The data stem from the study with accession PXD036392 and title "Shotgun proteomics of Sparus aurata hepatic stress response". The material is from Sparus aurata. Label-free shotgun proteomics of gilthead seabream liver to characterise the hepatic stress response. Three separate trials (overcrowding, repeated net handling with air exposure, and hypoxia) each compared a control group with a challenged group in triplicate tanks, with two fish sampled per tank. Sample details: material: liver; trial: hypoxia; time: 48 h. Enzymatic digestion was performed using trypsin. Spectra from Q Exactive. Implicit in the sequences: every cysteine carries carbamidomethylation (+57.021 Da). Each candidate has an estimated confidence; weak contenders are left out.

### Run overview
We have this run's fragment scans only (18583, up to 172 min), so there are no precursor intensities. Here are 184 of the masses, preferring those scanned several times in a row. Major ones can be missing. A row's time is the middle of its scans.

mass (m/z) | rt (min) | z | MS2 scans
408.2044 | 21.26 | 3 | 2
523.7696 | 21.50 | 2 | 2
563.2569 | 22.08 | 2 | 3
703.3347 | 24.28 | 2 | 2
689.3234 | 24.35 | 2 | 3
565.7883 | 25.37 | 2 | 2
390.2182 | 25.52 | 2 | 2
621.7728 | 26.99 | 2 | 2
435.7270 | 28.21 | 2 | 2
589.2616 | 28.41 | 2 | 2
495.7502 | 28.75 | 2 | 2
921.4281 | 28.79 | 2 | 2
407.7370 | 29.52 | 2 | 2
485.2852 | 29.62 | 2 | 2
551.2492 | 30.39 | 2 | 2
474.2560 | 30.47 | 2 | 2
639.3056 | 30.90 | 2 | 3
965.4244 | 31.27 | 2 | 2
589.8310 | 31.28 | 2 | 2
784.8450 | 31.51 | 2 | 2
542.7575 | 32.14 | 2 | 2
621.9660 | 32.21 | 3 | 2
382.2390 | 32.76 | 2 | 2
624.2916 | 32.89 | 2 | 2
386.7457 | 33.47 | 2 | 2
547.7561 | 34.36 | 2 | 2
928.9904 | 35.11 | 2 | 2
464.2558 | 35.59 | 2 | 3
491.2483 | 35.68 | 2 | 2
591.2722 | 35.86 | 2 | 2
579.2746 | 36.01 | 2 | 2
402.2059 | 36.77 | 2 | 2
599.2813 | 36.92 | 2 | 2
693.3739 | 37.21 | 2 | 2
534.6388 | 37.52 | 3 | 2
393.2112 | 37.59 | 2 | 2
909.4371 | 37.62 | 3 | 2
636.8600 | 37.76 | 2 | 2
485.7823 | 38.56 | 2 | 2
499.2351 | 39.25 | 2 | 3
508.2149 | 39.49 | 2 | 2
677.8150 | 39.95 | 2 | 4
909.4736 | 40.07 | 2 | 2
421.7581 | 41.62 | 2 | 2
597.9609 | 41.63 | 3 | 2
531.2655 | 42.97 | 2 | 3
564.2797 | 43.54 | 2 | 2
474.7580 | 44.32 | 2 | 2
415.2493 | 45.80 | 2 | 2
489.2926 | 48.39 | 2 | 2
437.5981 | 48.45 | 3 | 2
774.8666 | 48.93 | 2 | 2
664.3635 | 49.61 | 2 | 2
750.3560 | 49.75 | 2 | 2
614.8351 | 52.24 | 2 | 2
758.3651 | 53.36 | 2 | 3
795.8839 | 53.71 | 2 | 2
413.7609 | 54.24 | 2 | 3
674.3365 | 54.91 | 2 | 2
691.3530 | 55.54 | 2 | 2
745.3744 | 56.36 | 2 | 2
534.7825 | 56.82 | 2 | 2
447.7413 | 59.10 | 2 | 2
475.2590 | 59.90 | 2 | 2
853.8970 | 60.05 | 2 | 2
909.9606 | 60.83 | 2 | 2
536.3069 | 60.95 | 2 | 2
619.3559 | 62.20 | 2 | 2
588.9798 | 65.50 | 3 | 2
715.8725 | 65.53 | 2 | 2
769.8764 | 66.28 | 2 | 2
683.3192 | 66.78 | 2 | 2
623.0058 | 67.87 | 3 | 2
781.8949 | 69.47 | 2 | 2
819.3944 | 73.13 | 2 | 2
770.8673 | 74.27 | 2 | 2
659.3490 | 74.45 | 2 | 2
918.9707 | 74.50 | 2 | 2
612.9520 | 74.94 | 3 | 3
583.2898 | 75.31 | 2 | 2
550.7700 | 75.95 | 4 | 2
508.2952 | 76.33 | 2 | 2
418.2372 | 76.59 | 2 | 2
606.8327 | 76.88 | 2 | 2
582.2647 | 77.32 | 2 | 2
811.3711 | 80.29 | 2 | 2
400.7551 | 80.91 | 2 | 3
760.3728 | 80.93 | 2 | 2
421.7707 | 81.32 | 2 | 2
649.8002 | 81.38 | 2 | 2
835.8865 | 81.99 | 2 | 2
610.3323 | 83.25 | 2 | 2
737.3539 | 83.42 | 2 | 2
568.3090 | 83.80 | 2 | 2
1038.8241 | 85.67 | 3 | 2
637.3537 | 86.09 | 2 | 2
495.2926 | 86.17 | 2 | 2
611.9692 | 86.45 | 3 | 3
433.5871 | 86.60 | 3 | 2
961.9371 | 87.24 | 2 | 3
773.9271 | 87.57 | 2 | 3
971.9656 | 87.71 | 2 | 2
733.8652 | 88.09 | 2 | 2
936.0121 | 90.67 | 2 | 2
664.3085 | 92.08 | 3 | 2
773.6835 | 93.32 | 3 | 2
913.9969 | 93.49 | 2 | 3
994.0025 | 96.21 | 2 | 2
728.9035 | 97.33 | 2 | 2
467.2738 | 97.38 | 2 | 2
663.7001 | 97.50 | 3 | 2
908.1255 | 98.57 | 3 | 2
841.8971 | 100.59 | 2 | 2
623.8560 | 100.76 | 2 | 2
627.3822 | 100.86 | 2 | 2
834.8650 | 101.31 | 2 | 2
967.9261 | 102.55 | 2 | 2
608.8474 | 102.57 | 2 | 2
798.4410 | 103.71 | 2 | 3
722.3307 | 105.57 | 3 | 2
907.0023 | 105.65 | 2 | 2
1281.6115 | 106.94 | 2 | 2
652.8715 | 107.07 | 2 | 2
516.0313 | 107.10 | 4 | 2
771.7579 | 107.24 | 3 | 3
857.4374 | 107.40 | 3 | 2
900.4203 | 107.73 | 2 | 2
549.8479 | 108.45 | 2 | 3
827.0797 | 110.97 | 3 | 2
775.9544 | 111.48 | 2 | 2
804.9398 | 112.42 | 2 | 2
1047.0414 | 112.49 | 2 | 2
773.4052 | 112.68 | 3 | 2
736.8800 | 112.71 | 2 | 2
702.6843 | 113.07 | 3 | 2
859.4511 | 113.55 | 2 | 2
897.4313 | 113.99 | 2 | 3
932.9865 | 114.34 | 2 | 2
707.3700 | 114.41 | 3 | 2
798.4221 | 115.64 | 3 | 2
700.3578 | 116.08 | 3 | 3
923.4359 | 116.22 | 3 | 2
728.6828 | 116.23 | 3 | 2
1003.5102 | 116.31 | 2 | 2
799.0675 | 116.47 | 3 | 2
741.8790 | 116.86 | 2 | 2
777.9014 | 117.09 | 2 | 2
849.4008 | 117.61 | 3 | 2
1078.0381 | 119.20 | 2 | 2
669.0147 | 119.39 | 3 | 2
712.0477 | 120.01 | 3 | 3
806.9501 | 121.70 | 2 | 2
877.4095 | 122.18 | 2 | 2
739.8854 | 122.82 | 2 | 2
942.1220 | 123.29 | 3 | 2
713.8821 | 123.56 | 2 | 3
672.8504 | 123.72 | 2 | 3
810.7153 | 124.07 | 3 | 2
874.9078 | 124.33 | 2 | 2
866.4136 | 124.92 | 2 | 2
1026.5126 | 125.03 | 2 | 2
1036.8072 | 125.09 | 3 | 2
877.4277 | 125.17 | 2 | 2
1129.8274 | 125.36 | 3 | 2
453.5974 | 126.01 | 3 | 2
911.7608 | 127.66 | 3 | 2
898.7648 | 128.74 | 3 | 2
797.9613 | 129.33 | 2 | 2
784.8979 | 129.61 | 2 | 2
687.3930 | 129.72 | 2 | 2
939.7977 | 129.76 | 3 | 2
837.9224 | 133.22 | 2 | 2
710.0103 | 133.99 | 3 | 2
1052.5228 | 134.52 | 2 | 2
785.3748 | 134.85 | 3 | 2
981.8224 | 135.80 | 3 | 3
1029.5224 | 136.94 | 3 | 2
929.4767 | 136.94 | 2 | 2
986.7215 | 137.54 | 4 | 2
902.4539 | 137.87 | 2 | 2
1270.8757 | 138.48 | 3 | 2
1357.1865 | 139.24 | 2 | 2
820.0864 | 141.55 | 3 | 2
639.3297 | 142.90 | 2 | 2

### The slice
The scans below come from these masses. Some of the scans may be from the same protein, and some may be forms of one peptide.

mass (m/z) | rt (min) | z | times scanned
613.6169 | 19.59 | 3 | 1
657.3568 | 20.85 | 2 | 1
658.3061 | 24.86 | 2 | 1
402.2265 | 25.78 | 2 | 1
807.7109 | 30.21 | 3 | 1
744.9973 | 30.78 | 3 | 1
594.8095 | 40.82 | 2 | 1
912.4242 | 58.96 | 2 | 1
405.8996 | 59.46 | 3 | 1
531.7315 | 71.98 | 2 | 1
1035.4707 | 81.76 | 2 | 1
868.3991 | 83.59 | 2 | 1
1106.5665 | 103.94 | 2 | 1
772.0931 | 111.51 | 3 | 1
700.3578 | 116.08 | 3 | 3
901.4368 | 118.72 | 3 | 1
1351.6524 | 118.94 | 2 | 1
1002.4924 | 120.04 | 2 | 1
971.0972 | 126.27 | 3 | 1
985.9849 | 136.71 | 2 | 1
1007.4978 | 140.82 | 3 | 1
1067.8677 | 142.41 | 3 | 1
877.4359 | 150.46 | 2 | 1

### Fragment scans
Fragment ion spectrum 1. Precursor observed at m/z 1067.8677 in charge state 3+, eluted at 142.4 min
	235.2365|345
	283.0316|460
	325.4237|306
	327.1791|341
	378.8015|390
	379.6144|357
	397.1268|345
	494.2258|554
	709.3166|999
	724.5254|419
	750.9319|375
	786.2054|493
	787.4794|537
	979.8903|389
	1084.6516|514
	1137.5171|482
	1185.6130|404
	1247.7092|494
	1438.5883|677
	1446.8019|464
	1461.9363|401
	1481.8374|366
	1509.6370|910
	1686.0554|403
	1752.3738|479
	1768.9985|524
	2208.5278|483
Likeliest peptide: GFSLLLRPTVYAQFVAGEDEGEISQSMEK (probable, 90%)
Source protein: Proline dehydrogenase (PRODH2, A0A671YGP0)
Peak annotations:
	235.2365|345 (none)
	283.0316|460 (none)
	325.4237|306 (none)
	327.1791|341 (none)
	378.8015|390 (none)
	379.6144|357 (none)
	397.1268|345 (none)
	494.2258|554 (y_4)
	709.3166|999 (y_6)
	724.5254|419 (none)
	750.9319|375 (none)
	786.2054|493 (none)
	787.4794|537 (b_7)
	979.8903|389 (none)
	1084.6516|514 (b_10)
	1137.5171|482 (y_10)
	1185.6130|404 (none)
	1247.7092|494 (b_11)
	1438.5883|677 (y_13)
	1446.8019|464 (b_13)
	1461.9363|401 (none)
	1481.8374|366 (none)
	1509.6370|910 (y_14)
	1686.0554|403 (none)
	1752.3738|479 (none)
	1768.9985|524 (none)
	2208.5278|483 (none)

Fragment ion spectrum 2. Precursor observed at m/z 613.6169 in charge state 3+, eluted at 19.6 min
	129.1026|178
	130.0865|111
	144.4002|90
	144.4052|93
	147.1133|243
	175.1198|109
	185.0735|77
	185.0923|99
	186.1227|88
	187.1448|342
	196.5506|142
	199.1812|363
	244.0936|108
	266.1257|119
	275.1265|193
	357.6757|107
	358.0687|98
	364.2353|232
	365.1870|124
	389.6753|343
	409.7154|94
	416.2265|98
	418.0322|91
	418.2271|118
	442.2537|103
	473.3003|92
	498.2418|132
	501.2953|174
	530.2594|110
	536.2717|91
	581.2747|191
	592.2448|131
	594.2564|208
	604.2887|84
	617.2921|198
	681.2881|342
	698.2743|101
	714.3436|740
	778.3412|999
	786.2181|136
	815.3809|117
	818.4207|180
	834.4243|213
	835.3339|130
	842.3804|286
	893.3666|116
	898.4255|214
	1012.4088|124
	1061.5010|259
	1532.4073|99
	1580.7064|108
Likeliest peptide: ILHHSTEQDPSNDM(ox)AK (secure, 99%)
Source protein: Ig-like domain-containing protein (A0A671TMW5)
Peak annotations:
	129.1026|178 (y_1-H2O)
	130.0865|111 (y_1-NH3)
	144.4002|90 (none)
	144.4052|93 (none)
	147.1133|243 (y_1)
	175.1198|109 (none)
	185.0735|77 (none)
	185.0923|99 (int PS)
	186.1227|88 (none)
	187.1448|342 (none)
	196.5506|142 (none)
	199.1812|363 (a_2)
	244.0936|108 (int QD)
	266.1257|119 (none)
	275.1265|193 (int HH)
	357.6757|107 (y_7-CH4SO(2+))
	358.0687|98 (none)
	364.2353|232 (b_3)
	365.1870|124 (y_3)
	389.6753|343 (y_7(2+))
	409.7154|94 (b_7(2+))
	416.2265|98 (none)
	418.0322|91 (none)
	418.2271|118 (none)
	442.2537|103 (none)
	473.3003|92 (a_4)
	498.2418|132 (none)
	501.2953|174 (b_4)
	530.2594|110 (y_5-CH4SO)
	536.2717|91 (none)
	581.2747|191 (none)
	592.2448|131 (none)
	594.2564|208 (y_5)
	604.2887|84 (none)
	617.2921|198 (y_6-CH4SO)
	681.2881|342 (y_6)
	698.2743|101 (none)
	714.3436|740 (y_7-CH4SO)
	778.3412|999 (y_7)
	786.2181|136 (none)
	815.3809|117 (none)
	818.4207|180 (b_7)
	834.4243|213 (none)
	835.3339|130 (none)
	842.3804|286 (none)
	893.3666|116 (y_8)
	898.4255|214 (none)
	1012.4088|124 (none)
	1061.5010|259 (b_9)
	1532.4073|99 (none)
	1580.7064|108 (none)

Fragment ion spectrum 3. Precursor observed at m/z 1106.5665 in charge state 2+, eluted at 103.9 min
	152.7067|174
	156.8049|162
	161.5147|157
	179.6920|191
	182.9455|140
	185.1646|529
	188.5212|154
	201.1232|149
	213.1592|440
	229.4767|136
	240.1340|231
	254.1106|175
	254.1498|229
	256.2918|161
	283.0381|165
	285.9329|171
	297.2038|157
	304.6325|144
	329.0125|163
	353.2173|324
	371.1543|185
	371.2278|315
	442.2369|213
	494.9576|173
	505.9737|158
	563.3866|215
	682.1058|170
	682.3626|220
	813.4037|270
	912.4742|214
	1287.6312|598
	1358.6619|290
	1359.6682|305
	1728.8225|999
Likeliest peptide: VIISAPSADAPMFVMGVNHQK (probable, 90%)
Source protein: Glyceraldehyde-3-phosphate dehydrogenase (GAPDH, A0A671WIK2)
Peak annotations:
	152.7067|174 (none)
	156.8049|162 (none)
	161.5147|157 (none)
	179.6920|191 (none)
	182.9455|140 (none)
	185.1646|529 (a_2)
	188.5212|154 (none)
	201.1232|149 (int IS)
	213.1592|440 (b_2)
	229.4767|136 (none)
	240.1340|231 (none)
	254.1106|175 (none)
	254.1498|229 (none)
	256.2918|161 (none)
	283.0381|165 (none)
	285.9329|171 (none)
	297.2038|157 (none)
	304.6325|144 (none)
	329.0125|163 (none)
	353.2173|324 (none)
	371.1543|185 (int PSAD)
	371.2278|315 (none)
	442.2369|213 (none)
	494.9576|173 (none)
	505.9737|158 (none)
	563.3866|215 (none)
	682.1058|170 (none)
	682.3626|220 (y_6)
	813.4037|270 (y_7)
	912.4742|214 (y_8)
	1287.6312|598 (y_11)
	1358.6619|290 (y_12)
	1359.6682|305 (y_12 M+1)
	1728.8225|999 (y_16)

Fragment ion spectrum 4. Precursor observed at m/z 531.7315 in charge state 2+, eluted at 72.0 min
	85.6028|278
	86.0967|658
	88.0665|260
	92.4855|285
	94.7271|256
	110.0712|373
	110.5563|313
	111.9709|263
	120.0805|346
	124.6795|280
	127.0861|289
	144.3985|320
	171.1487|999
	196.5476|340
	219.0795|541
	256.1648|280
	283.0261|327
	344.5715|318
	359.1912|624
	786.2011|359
Likeliest peptide: MSNSDFYAK (uncertain, 60%)
Source protein: Calcium-transporting ATPase (atp2b2, A0A671V520), if the peptide is right
Peak annotations:
	85.6028|278 (none)
	86.0967|658 (none)
	88.0665|260 (none)
	92.4855|285 (none)
	94.7271|256 (none)
	110.0712|373 (none)
	110.5563|313 (none)
	111.9709|263 (none)
	120.0805|346 (immonium F)
	124.6795|280 (none)
	127.0861|289 (none)
	144.3985|320 (none)
	171.1487|999 (none)
	196.5476|340 (none)
	219.0795|541 (b_2)
	256.1648|280 (none)
	283.0261|327 (none)
	344.5715|318 (none)
	359.1912|624 (none)
	786.2011|359 (none)

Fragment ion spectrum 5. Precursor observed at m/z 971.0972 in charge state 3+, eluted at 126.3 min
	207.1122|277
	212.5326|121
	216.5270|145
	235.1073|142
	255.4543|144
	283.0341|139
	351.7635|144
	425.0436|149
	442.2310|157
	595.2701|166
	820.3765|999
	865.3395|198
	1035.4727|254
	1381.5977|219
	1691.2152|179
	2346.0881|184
Likeliest peptide: SFLYSVESHTGYFGDWSQPQYCPR (uncertain, 60%)
Source protein: Vitelline membrane outer layer 1 homolog (VMO1, A0A671WFK5), if the peptide is right
Peak annotations:
	207.1122|277 (a_2)
	212.5326|121 (none)
	216.5270|145 (none)
	235.1073|142 (b_2)
	255.4543|144 (none)
	283.0341|139 (none)
	351.7635|144 (none)
	425.0436|149 (none)
	442.2310|157 (none)
	595.2701|166 (y_4)
	820.3765|999 (y_6)
	865.3395|198 (none)
	1035.4727|254 (y_8)
	1381.5977|219 (none)
	1691.2152|179 (none)
	2346.0881|184 (none)

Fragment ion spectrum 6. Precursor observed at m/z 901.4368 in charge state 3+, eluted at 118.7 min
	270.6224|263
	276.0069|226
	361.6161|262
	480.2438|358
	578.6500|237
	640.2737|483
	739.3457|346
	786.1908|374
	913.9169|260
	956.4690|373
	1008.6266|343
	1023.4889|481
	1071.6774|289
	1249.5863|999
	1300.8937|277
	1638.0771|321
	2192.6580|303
Likeliest peptide: VDATQVEVNPLGETPEGQVVCFDAK (probable, 90%)
Source protein: Succinate--CoA ligase [GDP-forming] subunit beta, mitochondrial (SUCLG2, A0A671V0Y0)
Peak annotations:
	270.6224|263 (none)
	276.0069|226 (none)
	361.6161|262 (none)
	480.2438|358 (y_4)
	578.6500|237 (none)
	640.2737|483 (y_5)
	739.3457|346 (y_6)
	786.1908|374 (none)
	913.9169|260 (none)
	956.4690|373 (b_9)
	1008.6266|343 (none)
	1023.4889|481 (y_9)
	1071.6774|289 (none)
	1249.5863|999 (y_11)
	1300.8937|277 (none)
	1638.0771|321 (none)
	2192.6580|303 (none)

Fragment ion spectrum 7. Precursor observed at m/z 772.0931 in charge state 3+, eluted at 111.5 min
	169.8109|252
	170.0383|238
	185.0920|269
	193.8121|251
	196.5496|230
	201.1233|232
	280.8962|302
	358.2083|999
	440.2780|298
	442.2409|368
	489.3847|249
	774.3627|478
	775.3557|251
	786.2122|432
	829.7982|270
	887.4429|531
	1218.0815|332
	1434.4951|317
Likeliest peptide: LSVLSPHPIAPTLTLDSVDPNK (uncertain, 60%)
Source protein: Zgc:136858 (zgc:136858, A0A671VCB2), if the peptide is right
Peak annotations:
	169.8109|252 (none)
	170.0383|238 (none)
	185.0920|269 (none)
	193.8121|251 (none)
	196.5496|230 (none)
	201.1233|232 (b_2)
	280.8962|302 (none)
	358.2083|999 (y_3)
	440.2780|298 (none)
	442.2409|368 (none)
	489.3847|249 (none)
	774.3627|478 (y_7)
	775.3557|251 (none)
	786.2122|432 (none)
	829.7982|270 (none)
	887.4429|531 (y_8)
	1218.0815|332 (none)
	1434.4951|317 (none)

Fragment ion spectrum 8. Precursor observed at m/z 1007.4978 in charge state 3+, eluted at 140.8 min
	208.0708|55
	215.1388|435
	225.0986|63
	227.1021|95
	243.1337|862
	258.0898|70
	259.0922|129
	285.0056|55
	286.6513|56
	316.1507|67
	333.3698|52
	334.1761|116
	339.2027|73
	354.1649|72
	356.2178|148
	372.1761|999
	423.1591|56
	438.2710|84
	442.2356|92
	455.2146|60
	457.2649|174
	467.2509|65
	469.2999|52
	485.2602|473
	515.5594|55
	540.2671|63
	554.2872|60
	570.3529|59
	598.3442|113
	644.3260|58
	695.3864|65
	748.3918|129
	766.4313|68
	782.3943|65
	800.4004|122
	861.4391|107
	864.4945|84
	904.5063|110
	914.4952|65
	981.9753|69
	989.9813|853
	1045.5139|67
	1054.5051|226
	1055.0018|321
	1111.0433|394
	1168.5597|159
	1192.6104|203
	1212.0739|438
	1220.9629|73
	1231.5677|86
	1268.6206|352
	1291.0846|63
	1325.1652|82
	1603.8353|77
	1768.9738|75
Likeliest peptide: LEEILSDLEPCPEFRPQSANPFYLR (secure, 99%)
Source protein: Selenoprotein J (A0A671UJ02)
Peak annotations:
	208.0708|55 (none)
	215.1388|435 (a_2)
	225.0986|63 (none)
	227.1021|95 (int EP)
	243.1337|862 (b_2)
	258.0898|70 (int PC)
	259.0922|129 (int EE)
	285.0056|55 (none)
	286.6513|56 (none)
	316.1507|67 (int LSD)
	333.3698|52 (none)
	334.1761|116 (none)
	339.2027|73 (none)
	354.1649|72 (b_3-H2O)
	356.2178|148 (int EIL)
	372.1761|999 (b_3)
	423.1591|56 (none)
	438.2710|84 (none)
	442.2356|92 (none)
	455.2146|60 (int DLEP)
	457.2649|174 (a_4)
	467.2509|65 (b_4-H2O)
	469.2999|52 (none)
	485.2602|473 (b_4)
	515.5594|55 (none)
	540.2671|63 (none)
	554.2872|60 (none)
	570.3529|59 (a_5)
	598.3442|113 (b_5)
	644.3260|58 (none)
	695.3864|65 (y_5)
	748.3918|129 (y_12(2+))
	766.4313|68 (none)
	782.3943|65 (b_7-H2O)
	800.4004|122 (b_7)
	861.4391|107 (y_14(2+))
	864.4945|84 (none)
	904.5063|110 (none)
	914.4952|65 (none)
	981.9753|69 (none)
	989.9813|853 (y_16(2+))
	1045.5139|67 (none)
	1054.5051|226 (y_17(2+))
	1055.0018|321 (y_17(2+) M+1)
	1111.0433|394 (y_18(2+))
	1168.5597|159 (y_19(2+))
	1192.6104|203 (y_10)
	1212.0739|438 (b_21(2+))
	1220.9629|73 (none)
	1231.5677|86 (none)
	1268.6206|352 (y_21(2+))
	1291.0846|63 (none)
	1325.1652|82 (y_22(2+))
	1603.8353|77 (none)
	1768.9738|75 (none)

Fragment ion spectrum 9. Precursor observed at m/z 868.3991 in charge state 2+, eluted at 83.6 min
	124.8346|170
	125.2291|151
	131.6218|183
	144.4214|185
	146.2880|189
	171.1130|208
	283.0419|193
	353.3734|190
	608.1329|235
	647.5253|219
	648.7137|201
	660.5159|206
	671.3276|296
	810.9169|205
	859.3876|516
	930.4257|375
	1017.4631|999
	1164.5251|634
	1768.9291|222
Likeliest peptide: VATNDAFSAMGGMGGPPR (probable, 90%)
Source protein: Far upstream element (FUSE) binding protein 1 (FUBP1, A0A671VBB2)
Peak annotations:
	124.8346|170 (none)
	125.2291|151 (none)
	131.6218|183 (none)
	144.4214|185 (none)
	146.2880|189 (none)
	171.1130|208 (b_2)
	283.0419|193 (none)
	353.3734|190 (none)
	608.1329|235 (none)
	647.5253|219 (none)
	648.7137|201 (none)
	660.5159|206 (none)
	671.3276|296 (y_7)
	810.9169|205 (none)
	859.3876|516 (y_9)
	930.4257|375 (y_10)
	1017.4631|999 (y_11)
	1164.5251|634 (y_12)
	1768.9291|222 (none)

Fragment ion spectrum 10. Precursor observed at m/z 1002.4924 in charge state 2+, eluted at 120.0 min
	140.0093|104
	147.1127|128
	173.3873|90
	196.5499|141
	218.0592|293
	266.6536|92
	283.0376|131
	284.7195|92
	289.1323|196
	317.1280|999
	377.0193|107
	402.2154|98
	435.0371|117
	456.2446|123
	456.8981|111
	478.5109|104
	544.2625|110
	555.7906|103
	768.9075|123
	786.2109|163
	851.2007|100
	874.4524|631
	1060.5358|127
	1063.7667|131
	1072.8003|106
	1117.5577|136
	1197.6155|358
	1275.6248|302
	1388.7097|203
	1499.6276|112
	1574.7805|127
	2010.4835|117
Likeliest peptide: CGVIGEIGTGWPITESEAK (secure, 99%)
Source protein: N-acetyltaurine hydrolase (PTER, A0A671VWX0)
Peak annotations:
	140.0093|104 (none)
	147.1127|128 (y_1)
	173.3873|90 (none)
	196.5499|141 (none)
	218.0592|293 (b_2)
	266.6536|92 (none)
	283.0376|131 (none)
	284.7195|92 (none)
	289.1323|196 (a_3)
	317.1280|999 (b_3)
	377.0193|107 (none)
	402.2154|98 (none)
	435.0371|117 (none)
	456.2446|123 (none)
	456.8981|111 (none)
	478.5109|104 (none)
	544.2625|110 (none)
	555.7906|103 (none)
	768.9075|123 (none)
	786.2109|163 (none)
	851.2007|100 (none)
	874.4524|631 (y_8)
	1060.5358|127 (y_9)
	1063.7667|131 (none)
	1072.8003|106 (none)
	1117.5577|136 (y_10)
	1197.6155|358 (none)
	1275.6248|302 (y_12)
	1388.7097|203 (y_13)
	1499.6276|112 (none)
	1574.7805|127 (y_15)
	2010.4835|117 (none)

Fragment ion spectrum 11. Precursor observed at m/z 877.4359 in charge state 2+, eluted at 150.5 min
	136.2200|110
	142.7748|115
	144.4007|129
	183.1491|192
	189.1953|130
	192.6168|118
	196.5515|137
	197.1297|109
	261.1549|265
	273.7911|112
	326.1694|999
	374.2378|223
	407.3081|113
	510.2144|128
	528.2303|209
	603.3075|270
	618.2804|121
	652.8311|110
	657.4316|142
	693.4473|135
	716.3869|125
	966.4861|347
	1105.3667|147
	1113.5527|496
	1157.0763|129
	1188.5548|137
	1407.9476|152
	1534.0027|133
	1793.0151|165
Likeliest peptide: DSPLDIFSYLNDIGGK (probable, 90%)
Source protein: Argininosuccinate synthase (ASS1, A0A671YST2)
Peak annotations:
	136.2200|110 (none)
	142.7748|115 (none)
	144.4007|129 (none)
	183.1491|192 (none)
	189.1953|130 (none)
	192.6168|118 (none)
	196.5515|137 (none)
	197.1297|109 (none)
	261.1549|265 (y_3)
	273.7911|112 (none)
	326.1694|999 (int PLD)
	374.2378|223 (y_4)
	407.3081|113 (none)
	510.2144|128 (b_5-H2O)
	528.2303|209 (b_5)
	603.3075|270 (y_6)
	618.2804|121 (none)
	652.8311|110 (none)
	657.4316|142 (none)
	693.4473|135 (none)
	716.3869|125 (y_7)
	966.4861|347 (y_9)
	1105.3667|147 (none)
	1113.5527|496 (y_10)
	1157.0763|129 (none)
	1188.5548|137 (none)
	1407.9476|152 (none)
	1534.0027|133 (none)
	1793.0151|165 (none)

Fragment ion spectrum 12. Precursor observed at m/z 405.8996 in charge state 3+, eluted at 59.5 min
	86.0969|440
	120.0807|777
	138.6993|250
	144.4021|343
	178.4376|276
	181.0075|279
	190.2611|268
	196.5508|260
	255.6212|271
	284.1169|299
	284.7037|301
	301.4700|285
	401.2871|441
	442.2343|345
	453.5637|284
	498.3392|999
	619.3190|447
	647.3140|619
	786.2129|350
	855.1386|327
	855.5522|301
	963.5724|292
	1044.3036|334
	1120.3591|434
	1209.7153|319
Likeliest peptide: VRDFEAPLIR (probable, 90%)
Source protein: Zgc:136472 (zgc:136472, A0A671XCP7)
Peak annotations:
	86.0969|440 (immonium L/I)
	120.0807|777 (b_2-NH3(2+))
	138.6993|250 (none)
	144.4021|343 (none)
	178.4376|276 (none)
	181.0075|279 (none)
	190.2611|268 (none)
	196.5508|260 (none)
	255.6212|271 (none)
	284.1169|299 (none)
	284.7037|301 (none)
	301.4700|285 (none)
	401.2871|441 (y_3)
	442.2343|345 (none)
	453.5637|284 (none)
	498.3392|999 (y_4)
	619.3190|447 (a_5)
	647.3140|619 (b_5)
	786.2129|350 (none)
	855.1386|327 (none)
	855.5522|301 (none)
	963.5724|292 (none)
	1044.3036|334 (none)
	1120.3591|434 (none)
	1209.7153|319 (none)

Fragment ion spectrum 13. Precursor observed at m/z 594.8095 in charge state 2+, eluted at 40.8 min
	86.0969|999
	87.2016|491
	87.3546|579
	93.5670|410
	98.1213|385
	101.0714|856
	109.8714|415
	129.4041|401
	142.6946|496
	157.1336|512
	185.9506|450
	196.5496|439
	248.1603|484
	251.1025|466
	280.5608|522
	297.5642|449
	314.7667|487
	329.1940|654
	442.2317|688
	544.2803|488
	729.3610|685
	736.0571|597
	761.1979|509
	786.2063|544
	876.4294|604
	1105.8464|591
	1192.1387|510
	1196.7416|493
Likeliest peptide: ALQFGQTNPGR (probable, 90%)
Source protein: Zgc:136858 (zgc:136858, A0A671VCB2)
Peak annotations:
	86.0969|999 (immonium L/I)
	87.2016|491 (none)
	87.3546|579 (none)
	93.5670|410 (none)
	98.1213|385 (none)
	101.0714|856 (immonium Q)
	109.8714|415 (none)
	129.4041|401 (none)
	142.6946|496 (none)
	157.1336|512 (a_2)
	185.9506|450 (none)
	196.5496|439 (none)
	248.1603|484 (none)
	251.1025|466 (none)
	280.5608|522 (none)
	297.5642|449 (none)
	314.7667|487 (none)
	329.1940|654 (y_3)
	442.2317|688 (none)
	544.2803|488 (y_5)
	729.3610|685 (y_7)
	736.0571|597 (none)
	761.1979|509 (none)
	786.2063|544 (none)
	876.4294|604 (y_8)
	1105.8464|591 (none)
	1192.1387|510 (none)
	1196.7416|493 (none)

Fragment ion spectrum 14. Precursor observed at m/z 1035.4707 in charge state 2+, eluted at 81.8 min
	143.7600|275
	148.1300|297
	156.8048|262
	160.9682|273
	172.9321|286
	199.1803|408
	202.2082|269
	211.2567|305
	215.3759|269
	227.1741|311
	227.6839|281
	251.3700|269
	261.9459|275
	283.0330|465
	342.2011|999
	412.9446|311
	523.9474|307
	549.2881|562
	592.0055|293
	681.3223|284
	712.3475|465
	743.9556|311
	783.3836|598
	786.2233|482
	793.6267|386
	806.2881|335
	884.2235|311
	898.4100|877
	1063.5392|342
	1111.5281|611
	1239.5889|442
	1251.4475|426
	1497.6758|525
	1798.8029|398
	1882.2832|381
Likeliest peptide: LLDACEEQNVDAYTDSVK (secure, 99%)
Source protein: N-ethylmaleimide-sensitive factor attachment protein, alpha b (NAPA, A0A671XP81)
Peak annotations:
	143.7600|275 (none)
	148.1300|297 (none)
	156.8048|262 (none)
	160.9682|273 (none)
	172.9321|286 (none)
	199.1803|408 (a_2)
	202.2082|269 (none)
	211.2567|305 (none)
	215.3759|269 (none)
	227.1741|311 (b_2)
	227.6839|281 (none)
	251.3700|269 (none)
	261.9459|275 (none)
	283.0330|465 (none)
	342.2011|999 (b_3)
	412.9446|311 (none)
	523.9474|307 (none)
	549.2881|562 (y_5)
	592.0055|293 (none)
	681.3223|284 (none)
	712.3475|465 (y_6)
	743.9556|311 (none)
	783.3836|598 (y_7)
	786.2233|482 (none)
	793.6267|386 (none)
	806.2881|335 (none)
	884.2235|311 (none)
	898.4100|877 (y_8)
	1063.5392|342 (none)
	1111.5281|611 (y_10)
	1239.5889|442 (y_11)
	1251.4475|426 (none)
	1497.6758|525 (y_13)
	1798.8029|398 (none)
	1882.2832|381 (none)

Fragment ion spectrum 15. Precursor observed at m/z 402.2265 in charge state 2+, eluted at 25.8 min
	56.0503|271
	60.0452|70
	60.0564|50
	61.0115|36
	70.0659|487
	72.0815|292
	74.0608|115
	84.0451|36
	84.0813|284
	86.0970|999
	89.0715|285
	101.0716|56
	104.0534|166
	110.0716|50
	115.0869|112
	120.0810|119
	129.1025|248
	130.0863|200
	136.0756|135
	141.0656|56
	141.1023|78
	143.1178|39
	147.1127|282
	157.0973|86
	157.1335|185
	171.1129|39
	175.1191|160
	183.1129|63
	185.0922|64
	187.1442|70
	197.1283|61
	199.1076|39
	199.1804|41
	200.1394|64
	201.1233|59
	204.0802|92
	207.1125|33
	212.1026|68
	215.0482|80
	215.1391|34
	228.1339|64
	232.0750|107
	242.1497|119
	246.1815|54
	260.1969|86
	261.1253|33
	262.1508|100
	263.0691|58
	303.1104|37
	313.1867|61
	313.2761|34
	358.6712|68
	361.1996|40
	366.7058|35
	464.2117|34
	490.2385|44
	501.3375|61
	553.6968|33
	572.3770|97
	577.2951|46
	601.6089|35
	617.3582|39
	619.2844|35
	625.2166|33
Likeliest peptide: ACAVAALK (probable, 95%)
Source protein: 6-phosphofructo-2-kinase/fructose-2, 6-bisphosphatase (Q9YGX7)
Peak annotations:
	56.0503|271 (none)
	60.0452|70 (none)
	60.0564|50 (none)
	61.0115|36 (none)
	70.0659|487 (none)
	72.0815|292 (immonium V)
	74.0608|115 (none)
	84.0451|36 (none)
	84.0813|284 (immonium K-NH3)
	86.0970|999 (immonium L/I)
	89.0715|285 (none)
	101.0716|56 (none)
	104.0534|166 (none)
	110.0716|50 (none)
	115.0869|112 (none)
	120.0810|119 (none)
	129.1025|248 (y_1-H2O)
	130.0863|200 (y_1-NH3)
	136.0756|135 (none)
	141.0656|56 (none)
	141.1023|78 (none)
	143.1178|39 (none)
	147.1127|282 (y_1)
	157.0973|86 (none)
	157.1335|185 (none)
	171.1129|39 (none)
	175.1191|160 (none)
	183.1129|63 (none)
	185.0922|64 (none)
	187.1442|70 (none)
	197.1283|61 (none)
	199.1076|39 (none)
	199.1804|41 (none)
	200.1394|64 (none)
	201.1233|59 (none)
	204.0802|92 (a_2)
	207.1125|33 (none)
	212.1026|68 (none)
	215.0482|80 (none)
	215.1391|34 (none)
	228.1339|64 (none)
	232.0750|107 (b_2)
	242.1497|119 (int AVA)
	246.1815|54 (none)
	260.1969|86 (y_2)
	261.1253|33 (none)
	262.1508|100 (none)
	263.0691|58 (none)
	303.1104|37 (b_3)
	313.1867|61 (int AVAA)
	313.2761|34 (none)
	358.6712|68 (none)
	361.1996|40 (none)
	366.7058|35 (y_7(2+))
	464.2117|34 (none)
	490.2385|44 (none)
	501.3375|61 (y_5)
	553.6968|33 (none)
	572.3770|97 (y_6)
	577.2951|46 (none)
	601.6089|35 (none)
	617.3582|39 (none)
	619.2844|35 (none)
	625.2166|33 (none)

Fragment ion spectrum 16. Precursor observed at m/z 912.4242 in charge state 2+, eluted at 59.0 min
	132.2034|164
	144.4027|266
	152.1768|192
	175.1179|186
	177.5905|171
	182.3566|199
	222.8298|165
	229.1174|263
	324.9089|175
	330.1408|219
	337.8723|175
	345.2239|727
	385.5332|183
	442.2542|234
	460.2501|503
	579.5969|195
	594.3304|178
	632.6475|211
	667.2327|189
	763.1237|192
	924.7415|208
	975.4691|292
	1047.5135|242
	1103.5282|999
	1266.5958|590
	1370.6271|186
Likeliest peptide: VESNQYGADDTALN(deam)GIR (probable, 90%)
Source protein: Vitelline membrane outer layer 1 homolog (VMO1, A0A671WFK5)
Peak annotations:
	132.2034|164 (none)
	144.4027|266 (none)
	152.1768|192 (none)
	175.1179|186 (y_1)
	177.5905|171 (none)
	182.3566|199 (none)
	222.8298|165 (none)
	229.1174|263 (b_2)
	324.9089|175 (none)
	330.1408|219 (int SNQ)
	337.8723|175 (none)
	345.2239|727 (y_3)
	385.5332|183 (none)
	442.2542|234 (none)
	460.2501|503 (y_4)
	579.5969|195 (none)
	594.3304|178 (none)
	632.6475|211 (none)
	667.2327|189 (none)
	763.1237|192 (none)
	924.7415|208 (none)
	975.4691|292 (y_9)
	1047.5135|242 (none)
	1103.5282|999 (y_11)
	1266.5958|590 (y_12)
	1370.6271|186 (none)

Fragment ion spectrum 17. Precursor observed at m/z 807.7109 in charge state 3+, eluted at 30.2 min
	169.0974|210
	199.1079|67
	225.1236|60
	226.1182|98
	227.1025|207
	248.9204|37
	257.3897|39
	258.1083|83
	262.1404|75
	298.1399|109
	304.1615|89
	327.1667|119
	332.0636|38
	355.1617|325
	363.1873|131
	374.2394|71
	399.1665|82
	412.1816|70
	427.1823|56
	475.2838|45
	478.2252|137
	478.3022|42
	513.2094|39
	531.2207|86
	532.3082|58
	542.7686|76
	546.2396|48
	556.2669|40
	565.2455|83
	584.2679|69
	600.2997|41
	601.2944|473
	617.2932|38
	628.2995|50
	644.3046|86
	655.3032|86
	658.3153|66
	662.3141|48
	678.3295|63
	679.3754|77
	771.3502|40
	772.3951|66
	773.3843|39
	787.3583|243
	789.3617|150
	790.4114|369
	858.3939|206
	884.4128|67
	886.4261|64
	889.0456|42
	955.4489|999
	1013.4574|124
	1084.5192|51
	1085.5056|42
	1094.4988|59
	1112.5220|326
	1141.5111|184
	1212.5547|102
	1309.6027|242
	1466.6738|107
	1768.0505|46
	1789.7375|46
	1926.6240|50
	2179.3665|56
Likeliest peptide: PEANTAGKDEVPAGEPAGEPAEER (secure, 99%)
Source protein: Monocarboxylate transporter 10 (SLC16A10, A0A671U0U4)
Peak annotations:
	169.0974|210 (int PA)
	199.1079|67 (a_2)
	225.1236|60 (none)
	226.1182|98 (int PAG)
	227.1025|207 (b_2)
	248.9204|37 (none)
	257.3897|39 (none)
	258.1083|83 (int AGE)
	262.1404|75 (none)
	298.1399|109 (b_3)
	304.1615|89 (y_2)
	327.1667|119 (none)
	332.0636|38 (none)
	355.1617|325 (int PAGE)
	363.1873|131 (none)
	374.2394|71 (none)
	399.1665|82 (none)
	412.1816|70 (b_4)
	427.1823|56 (int EPAE)
	475.2838|45 (none)
	478.2252|137 (y_9(2+))
	478.3022|42 (none)
	513.2094|39 (none)
	531.2207|86 (none)
	532.3082|58 (none)
	542.7686|76 (none)
	546.2396|48 (none)
	556.2669|40 (none)
	565.2455|83 (none)
	584.2679|69 (b_6)
	600.2997|41 (none)
	601.2944|473 (y_5)
	617.2932|38 (none)
	628.2995|50 (none)
	644.3046|86 (none)
	655.3032|86 (y_13(2+))
	658.3153|66 (none)
	662.3141|48 (none)
	678.3295|63 (none)
	679.3754|77 (none)
	771.3502|40 (none)
	772.3951|66 (none)
	773.3843|39 (none)
	787.3583|243 (y_7)
	789.3617|150 (none)
	790.4114|369 (none)
	858.3939|206 (y_8)
	884.4128|67 (b_9)
	886.4261|64 (none)
	889.0456|42 (none)
	955.4489|999 (y_9)
	1013.4574|124 (b_10)
	1084.5192|51 (none)
	1085.5056|42 (none)
	1094.4988|59 (none)
	1112.5220|326 (b_11)
	1141.5111|184 (y_11)
	1212.5547|102 (y_12)
	1309.6027|242 (y_13)
	1466.6738|107 (b_15)
	1768.0505|46 (none)
	1789.7375|46 (none)
	1926.6240|50 (none)
	2179.3665|56 (none)

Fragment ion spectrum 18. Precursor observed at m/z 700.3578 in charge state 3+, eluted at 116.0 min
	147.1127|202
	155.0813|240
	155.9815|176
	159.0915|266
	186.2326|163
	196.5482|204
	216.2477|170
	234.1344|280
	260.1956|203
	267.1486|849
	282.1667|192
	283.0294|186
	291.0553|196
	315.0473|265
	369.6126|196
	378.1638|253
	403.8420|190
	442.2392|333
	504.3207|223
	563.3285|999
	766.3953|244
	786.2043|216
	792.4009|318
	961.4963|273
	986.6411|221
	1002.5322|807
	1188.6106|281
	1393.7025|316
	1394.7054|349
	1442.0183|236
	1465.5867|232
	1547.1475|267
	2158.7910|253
Likeliest peptide: FFGPGTVYDLPLNDPYRK (probable, 90%)
Source protein: Selenoprotein J (A0A671UJ02)
Peak annotations:
	147.1127|202 (y_1)
	155.0813|240 (none)
	155.9815|176 (none)
	159.0915|266 (none)
	186.2326|163 (none)
	196.5482|204 (none)
	216.2477|170 (none)
	234.1344|280 (none)
	260.1956|203 (none)
	267.1486|849 (a_2)
	282.1667|192 (y_4(2+))
	283.0294|186 (none)
	291.0553|196 (none)
	315.0473|265 (none)
	369.6126|196 (none)
	378.1638|253 (int VYD)
	403.8420|190 (none)
	442.2392|333 (none)
	504.3207|223 (none)
	563.3285|999 (y_4)
	766.3953|244 (none)
	786.2043|216 (none)
	792.4009|318 (y_6)
	961.4963|273 (none)
	986.6411|221 (none)
	1002.5322|807 (y_8)
	1188.6106|281 (none)
	1393.7025|316 (y_11)
	1394.7054|349 (y_11 M+1)
	1442.0183|236 (none)
	1465.5867|232 (none)
	1547.1475|267 (none)
	2158.7910|253 (none)

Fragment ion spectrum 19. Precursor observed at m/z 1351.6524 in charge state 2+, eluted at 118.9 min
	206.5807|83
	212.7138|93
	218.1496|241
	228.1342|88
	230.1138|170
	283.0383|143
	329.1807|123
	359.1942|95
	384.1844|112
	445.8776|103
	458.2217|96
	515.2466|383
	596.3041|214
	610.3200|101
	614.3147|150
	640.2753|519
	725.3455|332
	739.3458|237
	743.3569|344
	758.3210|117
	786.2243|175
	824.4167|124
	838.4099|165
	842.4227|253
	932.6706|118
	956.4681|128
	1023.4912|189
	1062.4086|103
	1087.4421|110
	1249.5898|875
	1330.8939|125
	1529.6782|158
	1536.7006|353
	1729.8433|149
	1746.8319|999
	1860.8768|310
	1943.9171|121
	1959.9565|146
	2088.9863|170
The same neutral mass as scan 6, in a different charge state and at about the same time. Shared peaks include that scan's b_9, y_5, y_6, y_9 and y_11.
Likeliest peptide: VDATQVEVNPLGETPEGQVVCFDAK (secure, 99%)
Source protein: Succinate--CoA ligase [GDP-forming] subunit beta, mitochondrial (SUCLG2, A0A671V0Y0)
Peak annotations:
	206.5807|83 (none)
	212.7138|93 (none)
	218.1496|241 (y_2)
	228.1342|88 (int QV)
	230.1138|170 (int TQ)
	283.0383|143 (none)
	329.1807|123 (int TQV)
	359.1942|95 (none)
	384.1844|112 (none)
	445.8776|103 (none)
	458.2217|96 (int TQVE)
	515.2466|383 (b_5)
	596.3041|214 (b_6-H2O)
	610.3200|101 (int PEGQVV)
	614.3147|150 (b_6)
	640.2753|519 (y_5)
	725.3455|332 (b_7-H2O)
	739.3458|237 (y_6)
	743.3569|344 (b_7)
	758.3210|117 (none)
	786.2243|175 (none)
	824.4167|124 (b_8-H2O)
	838.4099|165 (y_7)
	842.4227|253 (b_8)
	932.6706|118 (none)
	956.4681|128 (b_9)
	1023.4912|189 (y_9)
	1062.4086|103 (none)
	1087.4421|110 (none)
	1249.5898|875 (y_11)
	1330.8939|125 (none)
	1529.6782|158 (none)
	1536.7006|353 (y_14)
	1729.8433|149 (none)
	1746.8319|999 (y_16)
	1860.8768|310 (y_17)
	1943.9171|121 (none)
	1959.9565|146 (y_18)
	2088.9863|170 (y_19)

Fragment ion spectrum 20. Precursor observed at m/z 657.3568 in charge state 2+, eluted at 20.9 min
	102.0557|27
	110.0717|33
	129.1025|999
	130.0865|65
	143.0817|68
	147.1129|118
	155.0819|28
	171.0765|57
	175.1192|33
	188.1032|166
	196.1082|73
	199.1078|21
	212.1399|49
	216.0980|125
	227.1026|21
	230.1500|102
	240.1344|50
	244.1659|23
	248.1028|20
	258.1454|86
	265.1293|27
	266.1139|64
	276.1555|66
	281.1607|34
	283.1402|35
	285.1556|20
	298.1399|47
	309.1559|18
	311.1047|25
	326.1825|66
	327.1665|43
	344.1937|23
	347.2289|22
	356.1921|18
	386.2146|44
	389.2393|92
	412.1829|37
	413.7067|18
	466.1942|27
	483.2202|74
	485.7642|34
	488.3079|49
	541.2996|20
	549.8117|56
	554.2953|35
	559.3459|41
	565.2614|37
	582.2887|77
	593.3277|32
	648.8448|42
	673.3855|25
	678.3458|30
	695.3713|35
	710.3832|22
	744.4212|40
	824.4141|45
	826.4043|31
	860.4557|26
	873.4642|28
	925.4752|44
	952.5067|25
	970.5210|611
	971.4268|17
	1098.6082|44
Likeliest peptide: NTKPEANAVLEK (secure, 99%)
Source protein: Chloride intracellular channel protein (CLIC5, A0A671UMQ0)
Peak annotations:
	102.0557|27 (immonium E)
	110.0717|33 (none)
	129.1025|999 (y_1-H2O)
	130.0865|65 (y_1-NH3)
	143.0817|68 (none)
	147.1129|118 (y_1)
	155.0819|28 (none)
	171.0765|57 (none)
	175.1192|33 (none)
	188.1032|166 (a_2)
	196.1082|73 (none)
	199.1078|21 (int PE-CO)
	212.1399|49 (int TK-H2O)
	216.0980|125 (b_2)
	227.1026|21 (int PE)
	230.1500|102 (int TK)
	240.1344|50 (none)
	244.1659|23 (none)
	248.1028|20 (none)
	258.1454|86 (y_2-H2O)
	265.1293|27 (none)
	266.1139|64 (none)
	276.1555|66 (y_2)
	281.1607|34 (none)
	283.1402|35 (none)
	285.1556|20 (int NAV)
	298.1399|47 (int PEA)
	309.1559|18 (none)
	311.1047|25 (none)
	326.1825|66 (b_3-H2O)
	327.1665|43 (b_3-NH3)
	344.1937|23 (b_3)
	347.2289|22 (none)
	356.1921|18 (int ANAV)
	386.2146|44 (none)
	389.2393|92 (y_3)
	412.1829|37 (int PEAN)
	413.7067|18 (b_8(2+))
	466.1942|27 (none)
	483.2202|74 (int PEANA)
	485.7642|34 (y_9(2+))
	488.3079|49 (y_4)
	541.2996|20 (y_10-NH3(2+))
	549.8117|56 (y_10(2+))
	554.2953|35 (none)
	559.3459|41 (y_5)
	565.2614|37 (none)
	582.2887|77 (int PEANAV)
	593.3277|32 (none)
	648.8448|42 (prec-NH3(2+))
	673.3855|25 (y_6)
	678.3458|30 (none)
	695.3713|35 (none)
	710.3832|22 (none)
	744.4212|40 (y_7)
	824.4141|45 (none)
	826.4043|31 (b_8)
	860.4557|26 (none)
	873.4642|28 (y_8)
	925.4752|44 (b_9)
	952.5067|25 (y_9-H2O)
	970.5210|611 (y_9)
	971.4268|17 (none)
	1098.6082|44 (y_10)

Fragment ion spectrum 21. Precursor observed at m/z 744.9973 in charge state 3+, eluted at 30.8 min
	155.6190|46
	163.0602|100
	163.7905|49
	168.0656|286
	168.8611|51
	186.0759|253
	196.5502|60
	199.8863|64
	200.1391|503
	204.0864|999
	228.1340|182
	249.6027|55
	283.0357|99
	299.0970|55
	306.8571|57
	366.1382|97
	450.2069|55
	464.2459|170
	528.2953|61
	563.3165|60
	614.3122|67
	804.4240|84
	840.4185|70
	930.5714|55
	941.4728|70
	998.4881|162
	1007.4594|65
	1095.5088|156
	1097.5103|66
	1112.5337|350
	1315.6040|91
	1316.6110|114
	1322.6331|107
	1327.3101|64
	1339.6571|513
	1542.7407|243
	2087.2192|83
Likeliest peptide: NIN(HexNAc2Hex3)GTNYVSTTR at M+1 (probable, 90%)
Source protein: Cathepsin Z (CTSZ, A0A671YI65)
Peak annotations:
	155.6190|46 (none)
	163.0602|100 (none)
	163.7905|49 (none)
	168.0656|286 (oxonium HexNAc-2H2O)
	168.8611|51 (none)
	186.0759|253 (oxonium HexNAc-H2O)
	196.5502|60 (none)
	199.8863|64 (none)
	200.1391|503 (a_2)
	204.0864|999 (oxonium HexNAc)
	228.1340|182 (b_2)
	249.6027|55 (none)
	283.0357|99 (none)
	299.0970|55 (none)
	306.8571|57 (none)
	366.1382|97 (oxonium HexHexNAc)
	450.2069|55 (none)
	464.2459|170 (y_4)
	528.2953|61 (none)
	563.3165|60 (y_5)
	614.3122|67 (none)
	804.4240|84 (none)
	840.4185|70 (y_7)
	930.5714|55 (none)
	941.4728|70 (y_8)
	998.4881|162 (y_9)
	1007.4594|65 (none)
	1095.5088|156 (y_10-NH3)
	1097.5103|66 (none)
	1112.5337|350 (y_10)
	1315.6040|91 (none)
	1316.6110|114 (none)
	1322.6331|107 (none)
	1327.3101|64 (none)
	1339.6571|513 (Y0)
	1542.7407|243 (Y1)
	2087.2192|83 (none)

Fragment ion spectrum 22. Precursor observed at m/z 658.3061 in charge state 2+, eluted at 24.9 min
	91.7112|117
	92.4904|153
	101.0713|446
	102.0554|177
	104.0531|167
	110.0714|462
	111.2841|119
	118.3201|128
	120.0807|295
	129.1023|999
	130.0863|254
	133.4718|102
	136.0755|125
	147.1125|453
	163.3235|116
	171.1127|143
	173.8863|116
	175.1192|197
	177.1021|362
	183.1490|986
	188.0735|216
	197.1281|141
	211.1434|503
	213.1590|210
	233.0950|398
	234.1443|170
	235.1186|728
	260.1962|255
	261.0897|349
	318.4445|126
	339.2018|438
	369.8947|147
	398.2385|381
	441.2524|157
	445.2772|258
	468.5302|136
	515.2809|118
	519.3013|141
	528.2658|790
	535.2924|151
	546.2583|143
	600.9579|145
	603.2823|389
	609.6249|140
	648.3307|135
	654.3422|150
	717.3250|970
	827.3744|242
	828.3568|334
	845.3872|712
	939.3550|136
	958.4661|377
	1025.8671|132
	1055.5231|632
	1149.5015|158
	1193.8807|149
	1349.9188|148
Likeliest peptide: MEPLQNGGGQER (secure, 99%)
Source protein: Cysteine desulfurase (NFS1, A0A671Y3N0)
Peak annotations:
	91.7112|117 (none)
	92.4904|153 (none)
	101.0713|446 (immonium Q)
	102.0554|177 (immonium E)
	104.0531|167 (immonium M)
	110.0714|462 (none)
	111.2841|119 (none)
	118.3201|128 (none)
	120.0807|295 (none)
	129.1023|999 (none)
	130.0863|254 (none)
	133.4718|102 (none)
	136.0755|125 (none)
	147.1125|453 (none)
	163.3235|116 (none)
	171.1127|143 (none)
	173.8863|116 (none)
	175.1192|197 (y_1)
	177.1021|362 (none)
	183.1490|986 (none)
	188.0735|216 (none)
	197.1281|141 (none)
	211.1434|503 (none)
	213.1590|210 (none)
	233.0950|398 (a_2)
	234.1443|170 (none)
	235.1186|728 (none)
	260.1962|255 (none)
	261.0897|349 (b_2)
	318.4445|126 (none)
	339.2018|438 (int PLQ)
	369.8947|147 (none)
	398.2385|381 (none)
	441.2524|157 (none)
	445.2772|258 (none)
	468.5302|136 (none)
	515.2809|118 (none)
	519.3013|141 (none)
	528.2658|790 (y_10(2+))
	535.2924|151 (none)
	546.2583|143 (y_5)
	600.9579|145 (none)
	603.2823|389 (y_6)
	609.6249|140 (none)
	648.3307|135 (none)
	654.3422|150 (none)
	717.3250|970 (y_7)
	827.3744|242 (b_8)
	828.3568|334 (y_8-NH3)
	845.3872|712 (y_8)
	939.3550|136 (none)
	958.4661|377 (y_9)
	1025.8671|132 (none)
	1055.5231|632 (y_10)
	1149.5015|158 (none)
	1193.8807|149 (none)
	1349.9188|148 (none)

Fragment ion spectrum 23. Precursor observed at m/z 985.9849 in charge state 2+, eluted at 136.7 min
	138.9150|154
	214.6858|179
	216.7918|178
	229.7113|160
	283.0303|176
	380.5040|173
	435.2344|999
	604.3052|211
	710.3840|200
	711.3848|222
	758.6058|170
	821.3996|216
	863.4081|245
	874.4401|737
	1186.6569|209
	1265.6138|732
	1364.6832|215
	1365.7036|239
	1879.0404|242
Against scan 18, this peptide measures about 128.10 Da lighter. Moved by the same mass: scan 18's y_4 to 435.2344 (y_3 here), y_8 to 874.4401 (y_7 here), y_11 to 1265.6138 (y_10 here).
Likeliest peptide: FFGPGTVYDLPLNDPYR (probable, 90%)
Source protein: Selenoprotein J (A0A671UJ02)
Peak annotations:
	138.9150|154 (none)
	214.6858|179 (none)
	216.7918|178 (none)
	229.7113|160 (none)
	283.0303|176 (none)
	380.5040|173 (none)
	435.2344|999 (y_3)
	604.3052|211 (none)
	710.3840|200 (none)
	711.3848|222 (none)
	758.6058|170 (none)
	821.3996|216 (none)
	863.4081|245 (none)
	874.4401|737 (y_7)
	1186.6569|209 (none)
	1265.6138|732 (y_10)
	1364.6832|215 (y_11)
	1365.7036|239 (none)
	1879.0404|242 (none)

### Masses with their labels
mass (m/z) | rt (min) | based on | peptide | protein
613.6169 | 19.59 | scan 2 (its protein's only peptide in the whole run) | ILHHSTEQDPSNDM(ox)AK | Ig-like domain-containing protein (A0A671TMW5) (rests on one peptide)
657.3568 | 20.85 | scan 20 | NTKPEANAVLEK | CLIC5
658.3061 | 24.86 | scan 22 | MEPLQNGGGQER | NFS1
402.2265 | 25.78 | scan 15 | ACAVAALK | 6-phosphofructo-2-kinase/fructose-2, 6-bisphosphatase (Q9YGX7)
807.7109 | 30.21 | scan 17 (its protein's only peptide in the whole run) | PEANTAGKDEVPAGEPAGEPAEER | SLC16A10 (rests on one peptide)
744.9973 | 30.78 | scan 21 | NIN(HexNAc2Hex3)GTNYVSTTR at M+1 | CTSZ
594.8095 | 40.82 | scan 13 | ALQFGQTNPGR | Zgc:136858 (A0A671VCB2)
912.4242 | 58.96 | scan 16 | VESNQYGADDTALN(deam)GIR | VMO1
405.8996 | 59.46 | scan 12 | VRDFEAPLIR | Zgc:136472 (A0A671XCP7)
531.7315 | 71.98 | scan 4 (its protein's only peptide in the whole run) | MSNSDFYAK (uncertain) | atp2b2, if the peptide is right (rests on one peptide)
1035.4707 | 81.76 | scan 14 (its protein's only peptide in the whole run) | LLDACEEQNVDAYTDSVK | NAPA (rests on one peptide)
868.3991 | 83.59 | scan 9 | VATNDAFSAMGGMGGPPR | FUBP1
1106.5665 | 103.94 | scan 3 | VIISAPSADAPMFVMGVNHQK | GAPDH
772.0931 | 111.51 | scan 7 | LSVLSPHPIAPTLTLDSVDPNK (uncertain) | Zgc:136858 (A0A671VCB2), if the peptide is right
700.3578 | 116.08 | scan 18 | FFGPGTVYDLPLNDPYRK | Selenoprotein J (A0A671UJ02)
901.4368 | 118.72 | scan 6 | VDATQVEVNPLGETPEGQVVCFDAK | SUCLG2
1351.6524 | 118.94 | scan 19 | VDATQVEVNPLGETPEGQVVCFDAK | SUCLG2
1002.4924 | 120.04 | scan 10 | CGVIGEIGTGWPITESEAK | PTER
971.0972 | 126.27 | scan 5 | SFLYSVESHTGYFGDWSQPQYCPR (uncertain) | VMO1, if the peptide is right
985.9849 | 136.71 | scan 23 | FFGPGTVYDLPLNDPYR | Selenoprotein J (A0A671UJ02)
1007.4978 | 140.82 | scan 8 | LEEILSDLEPCPEFRPQSANPFYLR | Selenoprotein J (A0A671UJ02)
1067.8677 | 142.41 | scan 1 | GFSLLLRPTVYAQFVAGEDEGEISQSMEK | PRODH2
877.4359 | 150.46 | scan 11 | DSPLDIFSYLNDIGGK | ASS1

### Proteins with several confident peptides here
- Scans 8, 18 and 23: 3 peptides of Selenoprotein J (A0A671UJ02). These scans cover residues 60-84 and 121-138 of its 287 residues.